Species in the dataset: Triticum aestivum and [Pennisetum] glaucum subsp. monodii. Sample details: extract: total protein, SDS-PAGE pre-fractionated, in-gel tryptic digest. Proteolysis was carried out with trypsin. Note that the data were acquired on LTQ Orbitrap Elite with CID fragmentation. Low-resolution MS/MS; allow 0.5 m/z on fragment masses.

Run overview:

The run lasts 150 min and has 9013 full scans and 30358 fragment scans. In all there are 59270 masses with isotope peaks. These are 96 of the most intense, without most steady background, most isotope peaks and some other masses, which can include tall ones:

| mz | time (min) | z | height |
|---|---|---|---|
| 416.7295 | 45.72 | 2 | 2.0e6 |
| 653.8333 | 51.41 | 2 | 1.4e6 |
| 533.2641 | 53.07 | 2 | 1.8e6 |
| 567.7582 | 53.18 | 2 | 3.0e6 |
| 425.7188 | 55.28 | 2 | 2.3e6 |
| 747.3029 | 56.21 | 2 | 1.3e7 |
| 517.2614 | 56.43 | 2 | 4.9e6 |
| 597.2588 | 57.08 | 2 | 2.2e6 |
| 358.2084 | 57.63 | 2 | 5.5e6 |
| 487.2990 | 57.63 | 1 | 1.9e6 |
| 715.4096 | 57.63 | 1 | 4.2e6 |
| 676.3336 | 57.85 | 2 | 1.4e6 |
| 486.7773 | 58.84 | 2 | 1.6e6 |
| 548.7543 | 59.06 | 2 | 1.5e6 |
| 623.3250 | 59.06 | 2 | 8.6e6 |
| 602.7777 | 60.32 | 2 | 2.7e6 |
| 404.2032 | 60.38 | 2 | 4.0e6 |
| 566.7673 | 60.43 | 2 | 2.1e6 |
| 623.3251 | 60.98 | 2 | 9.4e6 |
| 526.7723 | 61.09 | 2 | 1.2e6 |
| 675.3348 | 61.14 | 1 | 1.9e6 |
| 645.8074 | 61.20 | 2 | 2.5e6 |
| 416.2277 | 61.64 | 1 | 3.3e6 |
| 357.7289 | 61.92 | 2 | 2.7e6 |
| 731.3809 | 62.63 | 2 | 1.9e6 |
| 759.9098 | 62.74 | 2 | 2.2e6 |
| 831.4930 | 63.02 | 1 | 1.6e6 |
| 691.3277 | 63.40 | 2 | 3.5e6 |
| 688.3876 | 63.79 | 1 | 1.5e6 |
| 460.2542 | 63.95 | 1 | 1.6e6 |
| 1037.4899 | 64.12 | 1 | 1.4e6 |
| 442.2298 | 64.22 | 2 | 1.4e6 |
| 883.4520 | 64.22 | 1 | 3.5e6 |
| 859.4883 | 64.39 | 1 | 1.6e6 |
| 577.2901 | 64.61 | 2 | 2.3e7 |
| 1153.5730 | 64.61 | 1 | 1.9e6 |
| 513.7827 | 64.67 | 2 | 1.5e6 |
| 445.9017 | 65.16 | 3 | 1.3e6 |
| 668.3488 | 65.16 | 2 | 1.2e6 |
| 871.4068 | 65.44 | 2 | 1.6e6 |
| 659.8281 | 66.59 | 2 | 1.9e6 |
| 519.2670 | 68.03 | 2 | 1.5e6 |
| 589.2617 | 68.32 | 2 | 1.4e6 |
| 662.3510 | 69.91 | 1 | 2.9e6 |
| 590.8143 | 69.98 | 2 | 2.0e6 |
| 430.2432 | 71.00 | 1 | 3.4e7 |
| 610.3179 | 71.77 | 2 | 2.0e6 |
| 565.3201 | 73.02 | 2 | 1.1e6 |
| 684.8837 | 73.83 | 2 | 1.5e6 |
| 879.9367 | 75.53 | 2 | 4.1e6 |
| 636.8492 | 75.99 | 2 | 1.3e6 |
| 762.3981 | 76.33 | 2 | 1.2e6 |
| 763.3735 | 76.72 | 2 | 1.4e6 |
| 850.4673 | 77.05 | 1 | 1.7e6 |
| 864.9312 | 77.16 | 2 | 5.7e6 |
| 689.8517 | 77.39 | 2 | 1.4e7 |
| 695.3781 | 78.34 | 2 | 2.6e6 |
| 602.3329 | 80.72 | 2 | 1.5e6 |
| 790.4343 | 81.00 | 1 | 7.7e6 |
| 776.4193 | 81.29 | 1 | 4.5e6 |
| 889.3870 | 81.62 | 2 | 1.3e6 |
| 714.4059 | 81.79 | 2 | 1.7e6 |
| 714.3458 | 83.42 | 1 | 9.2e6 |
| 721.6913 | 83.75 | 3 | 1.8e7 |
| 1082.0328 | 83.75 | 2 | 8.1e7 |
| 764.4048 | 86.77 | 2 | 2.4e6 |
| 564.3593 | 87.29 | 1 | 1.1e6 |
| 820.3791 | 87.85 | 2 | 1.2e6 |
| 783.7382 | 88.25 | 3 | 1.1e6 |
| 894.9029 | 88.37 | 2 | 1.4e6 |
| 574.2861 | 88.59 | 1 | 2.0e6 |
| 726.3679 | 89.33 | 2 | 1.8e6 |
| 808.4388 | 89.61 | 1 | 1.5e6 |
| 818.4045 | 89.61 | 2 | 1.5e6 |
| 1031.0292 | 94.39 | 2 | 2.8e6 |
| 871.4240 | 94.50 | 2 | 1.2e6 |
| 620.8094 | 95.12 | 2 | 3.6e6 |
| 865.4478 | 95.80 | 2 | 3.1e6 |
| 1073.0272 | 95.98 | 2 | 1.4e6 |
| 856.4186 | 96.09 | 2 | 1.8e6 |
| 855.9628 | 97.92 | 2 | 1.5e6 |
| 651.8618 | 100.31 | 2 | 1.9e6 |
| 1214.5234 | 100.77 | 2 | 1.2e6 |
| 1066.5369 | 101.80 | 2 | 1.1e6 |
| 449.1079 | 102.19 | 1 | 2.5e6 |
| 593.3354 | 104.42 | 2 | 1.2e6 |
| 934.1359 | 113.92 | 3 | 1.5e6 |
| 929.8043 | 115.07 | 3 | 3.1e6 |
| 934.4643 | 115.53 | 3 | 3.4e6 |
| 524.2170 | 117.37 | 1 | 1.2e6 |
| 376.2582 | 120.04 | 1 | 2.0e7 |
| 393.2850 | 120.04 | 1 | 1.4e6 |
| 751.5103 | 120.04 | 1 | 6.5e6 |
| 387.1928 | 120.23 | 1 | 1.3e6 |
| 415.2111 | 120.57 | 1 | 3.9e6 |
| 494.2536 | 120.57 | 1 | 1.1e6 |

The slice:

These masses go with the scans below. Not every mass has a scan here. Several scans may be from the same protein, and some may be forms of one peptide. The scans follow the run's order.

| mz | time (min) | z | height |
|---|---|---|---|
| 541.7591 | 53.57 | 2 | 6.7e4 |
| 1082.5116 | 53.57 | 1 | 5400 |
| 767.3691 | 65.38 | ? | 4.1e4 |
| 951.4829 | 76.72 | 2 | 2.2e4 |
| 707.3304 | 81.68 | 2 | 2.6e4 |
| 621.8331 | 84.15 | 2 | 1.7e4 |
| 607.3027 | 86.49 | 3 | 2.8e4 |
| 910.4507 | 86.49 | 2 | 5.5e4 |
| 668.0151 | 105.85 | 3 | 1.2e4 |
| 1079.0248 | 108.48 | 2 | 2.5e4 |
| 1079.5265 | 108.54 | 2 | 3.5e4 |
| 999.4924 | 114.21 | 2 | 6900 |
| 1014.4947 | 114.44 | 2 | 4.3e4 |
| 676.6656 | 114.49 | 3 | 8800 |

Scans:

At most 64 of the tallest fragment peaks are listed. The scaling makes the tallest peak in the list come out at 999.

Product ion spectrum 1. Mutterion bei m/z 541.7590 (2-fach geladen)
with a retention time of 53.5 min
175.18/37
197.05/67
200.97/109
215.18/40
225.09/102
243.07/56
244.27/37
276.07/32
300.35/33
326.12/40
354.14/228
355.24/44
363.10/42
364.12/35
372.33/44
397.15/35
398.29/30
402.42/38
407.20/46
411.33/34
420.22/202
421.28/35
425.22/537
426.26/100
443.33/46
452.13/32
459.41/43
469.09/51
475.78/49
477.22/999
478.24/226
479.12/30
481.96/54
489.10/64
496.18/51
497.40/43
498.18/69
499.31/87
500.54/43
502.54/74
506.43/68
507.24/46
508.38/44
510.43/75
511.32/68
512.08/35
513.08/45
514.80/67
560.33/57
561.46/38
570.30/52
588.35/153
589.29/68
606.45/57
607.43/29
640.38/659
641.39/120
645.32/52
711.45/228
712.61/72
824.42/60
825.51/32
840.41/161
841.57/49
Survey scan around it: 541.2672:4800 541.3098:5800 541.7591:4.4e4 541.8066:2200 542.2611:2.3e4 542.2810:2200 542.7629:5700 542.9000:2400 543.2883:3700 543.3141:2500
Assignments: 175.18 [y1] | 215.18 [a2] | 225.09 [b2-H2O] | 243.07 [b2] | 354.14 [b3-H2O] | 355.24 [b3-H2O iso1] | 372.33 [b3] | 420.22 [y4] | 421.28 [y4 iso1] | 425.22 [b4-H2O] | 426.26 [b4-H2O iso1] | 443.33 [b4] | 477.22 [y5] | 478.24 [y5 iso1] | 588.35 [b5-H2O] | 589.29 [b5-H2O iso1] | 640.38 [y6] | 641.39 [y6 iso1] | 645.32 [b6-H2O] | 711.45 [y7] | 712.61 [y7 iso1] | 840.41 [y8] | 841.57 [y8 iso1]
Possible identities:
  ELEAYGGSTR - 99%

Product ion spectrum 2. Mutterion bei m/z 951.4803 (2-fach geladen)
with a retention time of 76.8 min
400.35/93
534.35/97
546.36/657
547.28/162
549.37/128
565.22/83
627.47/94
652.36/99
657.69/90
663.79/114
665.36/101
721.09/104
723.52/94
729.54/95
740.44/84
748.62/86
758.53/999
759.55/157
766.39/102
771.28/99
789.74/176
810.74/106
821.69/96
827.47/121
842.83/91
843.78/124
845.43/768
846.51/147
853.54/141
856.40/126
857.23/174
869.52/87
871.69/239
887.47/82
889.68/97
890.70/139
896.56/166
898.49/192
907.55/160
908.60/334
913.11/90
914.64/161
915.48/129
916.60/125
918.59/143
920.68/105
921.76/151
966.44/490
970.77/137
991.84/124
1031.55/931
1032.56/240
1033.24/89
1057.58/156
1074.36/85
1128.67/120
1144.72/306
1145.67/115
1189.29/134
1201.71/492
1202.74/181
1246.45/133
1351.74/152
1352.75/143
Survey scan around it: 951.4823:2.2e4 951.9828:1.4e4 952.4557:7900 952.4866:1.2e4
Assignments: 400.35 [y4-H2O] | 546.36 [y6] | 547.28 [y6 iso1] | 740.44 [b8-H2O or y8-H2O] | 758.53 [y8 or b8] | 827.47 [y9-H2O] | 845.43 [y9] | 846.51 [y9 iso1] | 853.54 [b9-H2O] | 871.69 [b9] | 970.77 [b10] | 1031.55 [y11] | 1032.56 [y11 iso1] | 1057.58 [b11] | 1144.72 [y12] | 1145.67 [y12 iso1] | 1201.71 [y13] | 1202.74 [y13 iso1]
Possible identities:
  GLLSSDQGLVSSPDGAAATR - 90%

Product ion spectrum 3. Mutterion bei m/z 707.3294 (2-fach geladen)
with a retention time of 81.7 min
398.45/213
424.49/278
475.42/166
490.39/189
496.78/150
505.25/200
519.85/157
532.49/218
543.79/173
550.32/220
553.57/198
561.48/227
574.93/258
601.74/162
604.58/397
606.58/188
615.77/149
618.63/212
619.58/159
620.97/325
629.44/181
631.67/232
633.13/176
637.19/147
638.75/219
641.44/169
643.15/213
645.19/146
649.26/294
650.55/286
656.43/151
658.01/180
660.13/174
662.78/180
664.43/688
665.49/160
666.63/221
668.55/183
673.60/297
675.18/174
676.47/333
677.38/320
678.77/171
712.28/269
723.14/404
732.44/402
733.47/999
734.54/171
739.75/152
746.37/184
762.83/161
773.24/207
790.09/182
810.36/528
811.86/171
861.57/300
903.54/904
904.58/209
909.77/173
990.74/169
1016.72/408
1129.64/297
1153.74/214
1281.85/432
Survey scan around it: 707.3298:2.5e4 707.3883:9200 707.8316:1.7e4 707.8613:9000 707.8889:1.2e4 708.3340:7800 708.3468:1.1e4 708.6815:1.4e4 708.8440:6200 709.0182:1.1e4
Assignments: 424.49 [y4] | 505.25 [b4] | 553.57 [y5] | 604.58 [b5] | 732.44 [b6] | 810.36 [y7] | 861.57 [b7] | 990.74 [b8] | 1153.74 [b9] | 1281.85 [b11]
Possible identities:
  VYEIVQEEYGAN - 99%

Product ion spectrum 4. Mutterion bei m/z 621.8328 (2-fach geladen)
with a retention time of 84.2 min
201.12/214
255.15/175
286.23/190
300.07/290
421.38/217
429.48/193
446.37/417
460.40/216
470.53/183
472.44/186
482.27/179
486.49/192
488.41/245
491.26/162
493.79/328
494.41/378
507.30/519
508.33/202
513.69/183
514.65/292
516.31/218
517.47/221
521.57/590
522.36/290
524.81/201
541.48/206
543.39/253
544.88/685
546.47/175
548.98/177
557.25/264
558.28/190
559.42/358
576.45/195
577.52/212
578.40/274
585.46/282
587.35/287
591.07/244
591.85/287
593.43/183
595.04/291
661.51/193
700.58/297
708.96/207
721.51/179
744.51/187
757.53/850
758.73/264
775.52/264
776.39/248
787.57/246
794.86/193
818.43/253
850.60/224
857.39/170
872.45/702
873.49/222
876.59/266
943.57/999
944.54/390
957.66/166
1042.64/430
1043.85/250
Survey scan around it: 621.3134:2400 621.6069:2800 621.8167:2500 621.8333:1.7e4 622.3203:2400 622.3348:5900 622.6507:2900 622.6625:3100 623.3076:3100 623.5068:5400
Assignments: 201.12 [b2] | 472.44 [y9^2+] | 486.49 [b5] | 578.40 [y11^2+] | 757.53 [y7] | 758.73 [y7 iso1] | 872.45 [y8] | 873.49 [y8 iso1] | 943.57 [y9] | 944.54 [y9 iso1] | 1042.64 [y10]
Possible identities:
  SLVADPDDLLGK - 75%

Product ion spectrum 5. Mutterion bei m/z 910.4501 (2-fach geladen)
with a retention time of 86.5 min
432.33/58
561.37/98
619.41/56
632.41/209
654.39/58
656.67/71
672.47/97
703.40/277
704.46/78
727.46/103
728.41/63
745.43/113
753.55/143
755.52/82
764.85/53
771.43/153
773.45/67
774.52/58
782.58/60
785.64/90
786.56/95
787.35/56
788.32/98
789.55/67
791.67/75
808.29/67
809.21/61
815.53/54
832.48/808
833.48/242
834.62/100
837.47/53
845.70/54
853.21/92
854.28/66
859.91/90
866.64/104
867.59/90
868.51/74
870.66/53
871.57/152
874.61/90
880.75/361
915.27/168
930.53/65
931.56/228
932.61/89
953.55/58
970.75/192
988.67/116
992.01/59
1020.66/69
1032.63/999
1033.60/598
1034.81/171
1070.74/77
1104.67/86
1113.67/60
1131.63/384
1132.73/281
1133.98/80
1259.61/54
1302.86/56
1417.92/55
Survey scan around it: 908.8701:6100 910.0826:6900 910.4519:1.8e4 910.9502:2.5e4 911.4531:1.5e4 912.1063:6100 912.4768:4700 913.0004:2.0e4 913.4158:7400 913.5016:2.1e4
Assignments: 432.33 [y4] | 561.37 [y5] | 632.41 [y6] | 703.40 [y7] | 704.46 [y7 iso1] | 771.43 [b7-NH3] | 788.32 [b7] | 815.53 [y8-NH3] | 832.48 [y8] | 833.48 [y8 iso1] | 837.47 [b16^2+] | 853.21 [y16^2+] | 931.56 [y9] | 932.61 [y9 iso1] | 1032.63 [y10] | 1033.60 [y10 iso1] | 1113.67 [y11-H2O] | 1131.63 [y11] | 1132.73 [y11 iso1] | 1259.61 [b12] | 1302.86 [y12] | 1417.92 [y13]
Possible identities:
  DATDDK(+43.01)VTVEAAEATLK - 90%

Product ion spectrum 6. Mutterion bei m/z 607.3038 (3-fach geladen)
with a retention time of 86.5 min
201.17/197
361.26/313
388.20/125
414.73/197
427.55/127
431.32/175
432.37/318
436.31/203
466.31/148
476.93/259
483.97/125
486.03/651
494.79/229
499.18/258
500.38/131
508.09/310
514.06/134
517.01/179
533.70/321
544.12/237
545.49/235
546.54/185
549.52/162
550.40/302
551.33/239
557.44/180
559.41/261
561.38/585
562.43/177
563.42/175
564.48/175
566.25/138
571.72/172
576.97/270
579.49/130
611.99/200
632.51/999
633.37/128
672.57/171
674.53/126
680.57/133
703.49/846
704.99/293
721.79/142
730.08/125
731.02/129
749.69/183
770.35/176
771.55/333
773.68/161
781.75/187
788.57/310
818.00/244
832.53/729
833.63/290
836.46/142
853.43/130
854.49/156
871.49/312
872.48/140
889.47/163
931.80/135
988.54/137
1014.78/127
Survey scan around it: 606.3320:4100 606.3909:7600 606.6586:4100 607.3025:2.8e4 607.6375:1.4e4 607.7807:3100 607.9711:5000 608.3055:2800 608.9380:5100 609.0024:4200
Same neutral mass as scan 5, at another charge and at about the same time. The peaks in common include scan 5's y4, y5, y6, y7 and y8.
Assignments: 361.26 [y3] | 432.37 [y4] | 436.31 [b8-H2O^2+] | 466.31 [y9^2+] | 486.03 [b9-H2O^2+] | 494.79 [b9^2+] | 517.01 [y10^2+] | 550.40 [b10-H2O^2+] | 559.41 [b10^2+] | 561.38 [y5] | 562.43 [y5 iso1] | 632.51 [y6] | 633.37 [y6 iso1] | 703.49 [y7] | 832.53 [y8] | 833.63 [y8 iso1] | 871.49 [b8-H2O] | 872.48 [b8-H2O iso1] | 889.47 [b8] | 988.54 [b9]
Possible identities:
  DATDDK(+43.01)VTVEAAEATLK - 90%

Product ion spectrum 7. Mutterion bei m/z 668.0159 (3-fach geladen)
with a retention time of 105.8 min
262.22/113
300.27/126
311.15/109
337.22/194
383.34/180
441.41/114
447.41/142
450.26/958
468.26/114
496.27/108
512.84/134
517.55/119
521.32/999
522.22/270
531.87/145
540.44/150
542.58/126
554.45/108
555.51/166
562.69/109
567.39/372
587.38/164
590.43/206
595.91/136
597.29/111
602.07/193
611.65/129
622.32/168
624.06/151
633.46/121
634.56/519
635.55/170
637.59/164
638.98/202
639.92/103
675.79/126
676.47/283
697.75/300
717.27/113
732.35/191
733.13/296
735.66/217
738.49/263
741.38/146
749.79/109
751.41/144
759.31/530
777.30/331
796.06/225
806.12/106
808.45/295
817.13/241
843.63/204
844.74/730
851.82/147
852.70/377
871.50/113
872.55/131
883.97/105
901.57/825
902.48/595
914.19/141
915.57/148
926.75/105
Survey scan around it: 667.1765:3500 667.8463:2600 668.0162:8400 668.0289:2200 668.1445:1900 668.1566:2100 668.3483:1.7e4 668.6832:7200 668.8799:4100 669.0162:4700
Assignments: 262.22 [y2] | 300.27 [b3] | 450.26 [y4] | 521.32 [y5] | 522.22 [y5 iso1] | 634.56 [y6 or b12^2+] | 735.66 [y7] | 759.31 [y14^2+] | 777.30 [b15^2+] | 901.57 [y17^2+]
Possible identities:
  SLVADPDDLLGK(+43.01)TLAGMSR - 35%

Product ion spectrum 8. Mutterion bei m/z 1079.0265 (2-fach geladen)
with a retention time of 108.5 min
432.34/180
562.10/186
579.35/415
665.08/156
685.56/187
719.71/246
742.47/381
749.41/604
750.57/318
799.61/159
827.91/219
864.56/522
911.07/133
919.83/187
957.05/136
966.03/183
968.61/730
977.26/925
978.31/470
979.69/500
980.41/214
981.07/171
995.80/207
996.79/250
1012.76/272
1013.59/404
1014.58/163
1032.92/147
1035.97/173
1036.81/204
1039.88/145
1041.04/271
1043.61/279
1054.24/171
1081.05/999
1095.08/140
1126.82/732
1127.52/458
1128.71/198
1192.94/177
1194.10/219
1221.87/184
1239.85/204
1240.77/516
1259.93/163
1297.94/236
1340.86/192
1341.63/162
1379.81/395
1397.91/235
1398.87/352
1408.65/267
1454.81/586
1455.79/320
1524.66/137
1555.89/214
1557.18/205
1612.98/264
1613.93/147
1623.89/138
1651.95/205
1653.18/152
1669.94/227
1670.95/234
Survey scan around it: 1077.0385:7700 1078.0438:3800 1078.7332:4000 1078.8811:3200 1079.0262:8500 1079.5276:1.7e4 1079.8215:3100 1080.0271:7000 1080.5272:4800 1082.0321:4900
Assignments: 432.34 [y4] | 579.35 [y5] | 685.56 [b7-H2O] | 742.47 [b8-H2O] | 749.41 [y7] | 750.57 [y7 iso1] | 799.61 [b9-H2O] | 864.56 [y8] | 977.26 [y19^2+] | 979.69 [y9] | 1013.59 [b11-H2O] | 1014.58 [b11-H2O iso1] | 1126.82 [y10] | 1239.85 [y11] | 1340.86 [y12] | 1397.91 [y13] | 1408.65 [b14] | 1454.81 [y14] | 1455.79 [y14 iso1] | 1555.89 [y15] | 1612.98 [y16] | 1613.93 [y16 iso1] | 1651.95 [y17-H2O] | 1669.94 [y17] | 1670.95 [y17 iso1]
Possible identities:
  FGPWGGTGGTIFDDGIFTGVR - 99%

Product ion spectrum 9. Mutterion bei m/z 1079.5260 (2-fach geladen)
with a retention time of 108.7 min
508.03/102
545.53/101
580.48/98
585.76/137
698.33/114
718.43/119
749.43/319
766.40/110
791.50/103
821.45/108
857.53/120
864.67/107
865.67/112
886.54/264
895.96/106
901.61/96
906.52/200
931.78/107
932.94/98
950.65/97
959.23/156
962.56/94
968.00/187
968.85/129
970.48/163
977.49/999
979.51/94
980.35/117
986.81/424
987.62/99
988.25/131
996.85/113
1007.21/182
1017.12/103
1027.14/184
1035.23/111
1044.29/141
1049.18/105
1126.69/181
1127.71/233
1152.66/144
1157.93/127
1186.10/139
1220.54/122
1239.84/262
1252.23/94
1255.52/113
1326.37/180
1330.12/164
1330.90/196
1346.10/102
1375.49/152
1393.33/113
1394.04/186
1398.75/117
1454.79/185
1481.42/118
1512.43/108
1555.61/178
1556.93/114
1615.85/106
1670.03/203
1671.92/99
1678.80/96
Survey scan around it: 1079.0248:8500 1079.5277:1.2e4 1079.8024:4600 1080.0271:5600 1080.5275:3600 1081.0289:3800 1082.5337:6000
Assignments: 545.53 [b5] | 749.43 [y7] | 864.67 [y8] | 962.56 [y9-NH3] | 979.51 [y9] | 1126.69 [y10] | 1239.84 [y11] | 1454.79 [y14] | 1670.03 [y17]
Possible identities:
  FGPWGGTGGTIFDDGIFTGVR at M+1 - 90%

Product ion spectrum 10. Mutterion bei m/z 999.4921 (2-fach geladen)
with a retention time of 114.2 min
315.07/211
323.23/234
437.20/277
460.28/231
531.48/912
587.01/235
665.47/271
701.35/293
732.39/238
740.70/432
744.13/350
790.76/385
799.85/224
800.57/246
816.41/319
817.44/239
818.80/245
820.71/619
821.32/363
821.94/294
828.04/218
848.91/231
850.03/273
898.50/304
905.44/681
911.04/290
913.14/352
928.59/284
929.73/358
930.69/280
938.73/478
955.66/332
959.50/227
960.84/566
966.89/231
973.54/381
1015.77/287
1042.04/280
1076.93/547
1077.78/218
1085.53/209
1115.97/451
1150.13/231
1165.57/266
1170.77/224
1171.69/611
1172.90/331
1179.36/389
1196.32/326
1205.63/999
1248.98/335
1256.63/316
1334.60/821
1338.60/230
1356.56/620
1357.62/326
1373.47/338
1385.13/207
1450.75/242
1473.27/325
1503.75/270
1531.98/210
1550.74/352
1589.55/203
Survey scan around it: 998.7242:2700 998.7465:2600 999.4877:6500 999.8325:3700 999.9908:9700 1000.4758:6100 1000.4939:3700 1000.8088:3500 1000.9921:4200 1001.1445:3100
Assignments: 460.28 [y4] | 531.48 [y5] | 701.35 [y7] | 816.41 [y8] | 905.44 [b8-NH3] | 929.73 [y9] | 1076.93 [y10] | 1077.78 [y10 iso1] | 1165.57 [b10-NH3] | 1205.63 [y11] | 1334.60 [y12] | 1450.75 [b13-NH3] | 1531.98 [y14-H2O]
Possible identities:
  GDYLNTEEFIDAVAAELK - 99%

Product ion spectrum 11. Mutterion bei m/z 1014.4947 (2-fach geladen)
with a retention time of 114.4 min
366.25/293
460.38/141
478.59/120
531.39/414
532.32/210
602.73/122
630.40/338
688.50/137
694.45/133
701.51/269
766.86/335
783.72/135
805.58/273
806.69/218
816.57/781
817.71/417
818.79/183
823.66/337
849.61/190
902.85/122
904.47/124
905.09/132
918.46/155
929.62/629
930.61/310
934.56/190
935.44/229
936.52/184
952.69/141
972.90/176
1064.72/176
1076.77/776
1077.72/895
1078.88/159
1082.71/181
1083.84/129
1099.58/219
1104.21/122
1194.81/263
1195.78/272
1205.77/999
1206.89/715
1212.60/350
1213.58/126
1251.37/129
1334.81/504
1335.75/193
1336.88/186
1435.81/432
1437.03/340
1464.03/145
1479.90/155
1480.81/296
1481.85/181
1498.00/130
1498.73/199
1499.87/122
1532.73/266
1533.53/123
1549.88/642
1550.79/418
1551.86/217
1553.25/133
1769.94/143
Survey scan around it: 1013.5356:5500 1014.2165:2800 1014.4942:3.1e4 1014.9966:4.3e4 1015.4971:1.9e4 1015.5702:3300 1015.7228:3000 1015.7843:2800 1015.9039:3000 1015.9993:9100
Assignments: 366.25 [b3] | 460.38 [y4] | 531.39 [y5] | 630.40 [y6] | 694.45 [b6] | 701.51 [y7] | 805.58 [b7-H2O] | 816.57 [y8] | 817.71 [y8 iso1] | 929.62 [y9] | 930.61 [y9 iso1] | 934.56 [b8-H2O] | 935.44 [b8-NH3] | 1076.77 [y10] | 1099.58 [b9] | 1205.77 [y11] | 1206.89 [y11 iso1] | 1212.60 [b10] | 1213.58 [b10 iso1] | 1334.81 [y12] | 1335.75 [y12 iso1] | 1435.81 [y13] | 1480.81 [b13-NH3] | 1481.85 [b13-NH3 iso1] | 1549.88 [y14] | 1550.79 [y14 iso1]
Possible identities:
  SDYLNTEEFIDAVAAELK - 99%

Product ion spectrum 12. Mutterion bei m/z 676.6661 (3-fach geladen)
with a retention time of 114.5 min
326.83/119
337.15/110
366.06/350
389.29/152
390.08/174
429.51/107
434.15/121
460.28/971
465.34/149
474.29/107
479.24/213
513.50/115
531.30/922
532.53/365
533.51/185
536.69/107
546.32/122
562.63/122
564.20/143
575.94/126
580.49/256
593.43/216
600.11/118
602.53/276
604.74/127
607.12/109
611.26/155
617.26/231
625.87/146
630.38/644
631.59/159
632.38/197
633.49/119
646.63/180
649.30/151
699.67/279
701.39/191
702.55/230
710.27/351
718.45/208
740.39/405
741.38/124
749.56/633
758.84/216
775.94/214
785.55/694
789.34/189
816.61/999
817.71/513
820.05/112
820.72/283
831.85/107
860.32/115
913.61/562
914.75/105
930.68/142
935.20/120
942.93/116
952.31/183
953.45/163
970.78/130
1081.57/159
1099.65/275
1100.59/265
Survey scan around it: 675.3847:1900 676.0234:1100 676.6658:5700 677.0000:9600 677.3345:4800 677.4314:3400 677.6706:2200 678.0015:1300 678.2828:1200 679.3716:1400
Same neutral mass as scan 11, in a different charge state and at about the same time. The peaks in common include that scan's b3, y4, y5, y6, y7 and y8.
Assignments: 366.06 [b3] | 389.29 [y3] | 460.28 [y4] | 465.34 [y9^2+] | 479.24 [b4] | 531.30 [y5] | 630.38 [y6] | 701.39 [y7] | 718.45 [y13^2+] | 740.39 [b13-H2O^2+] | 749.56 [b13^2+] | 816.61 [y8] | 817.71 [y8 iso1] | 831.85 [y15^2+] | 913.61 [y16^2+] | 952.31 [b8]
Possible identities:
  SDYLNTEEFIDAVAAELK - 99%

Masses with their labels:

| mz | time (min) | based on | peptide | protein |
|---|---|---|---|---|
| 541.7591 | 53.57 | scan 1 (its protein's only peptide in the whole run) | ELEAYGGSTR | PABS domain-containing protein (A0A9R1H485) (rests on one peptide) |
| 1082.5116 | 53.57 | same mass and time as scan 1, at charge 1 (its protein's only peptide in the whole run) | ELEAYGGSTR | PABS domain-containing protein (A0A9R1H485) (rests on one peptide) |
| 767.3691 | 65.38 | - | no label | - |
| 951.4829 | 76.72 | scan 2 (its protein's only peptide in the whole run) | GLLSSDQGLVSSPDGAAATR | Peroxidase (A0A9R1K5N2) (rests on one peptide) |
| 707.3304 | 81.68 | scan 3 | VYEIVQEEYGAN | Glutathione S-transferase (A0A9R1E830) |
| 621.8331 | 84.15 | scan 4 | SLVADPDDLLGK (uncertain) | Uncharacterized protein (A0A9R1GG92), if the peptide is right |
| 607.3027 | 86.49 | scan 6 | DATDDK(+43.01)VTVEAAEATLK | Isocitrate dehydrogenase [NADP] (A0A3B6GTN3) |
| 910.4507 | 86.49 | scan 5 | DATDDK(+43.01)VTVEAAEATLK | Isocitrate dehydrogenase [NADP] (A0A3B6GTN3) |
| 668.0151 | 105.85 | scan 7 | SLVADPDDLLGK(+43.01)TLAGMSR (only a guess) | Uncharacterized protein (A0A9R1GG92), if the peptide is right |
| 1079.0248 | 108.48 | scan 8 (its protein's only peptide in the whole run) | FGPWGGTGGTIFDDGIFTGVR | Jacalin-type lectin domain-containing protein (A0A3B6GX22) (rests on one peptide) |
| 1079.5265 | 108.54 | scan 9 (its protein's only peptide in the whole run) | FGPWGGTGGTIFDDGIFTGVR at M+1 | Jacalin-type lectin domain-containing protein (A0A3B6GX22) (rests on one peptide) |
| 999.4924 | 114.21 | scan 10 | GDYLNTEEFIDAVAAELK | a variant or close relative of Isocitrate dehydrogenase [NADP] (A0A3B6GTN3) |
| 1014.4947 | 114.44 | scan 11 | SDYLNTEEFIDAVAAELK | Isocitrate dehydrogenase [NADP] (A0A3B6GTN3) |
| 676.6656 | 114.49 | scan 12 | SDYLNTEEFIDAVAAELK | Isocitrate dehydrogenase [NADP] (A0A3B6GTN3) |

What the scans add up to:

- Scans 5, 6, 10, 11 and 12: 3 peptides of Isocitrate dehydrogenase [NADP] (LOC123078694, A0A3B6GTN3, Triticum aestivum) or of its close relatives.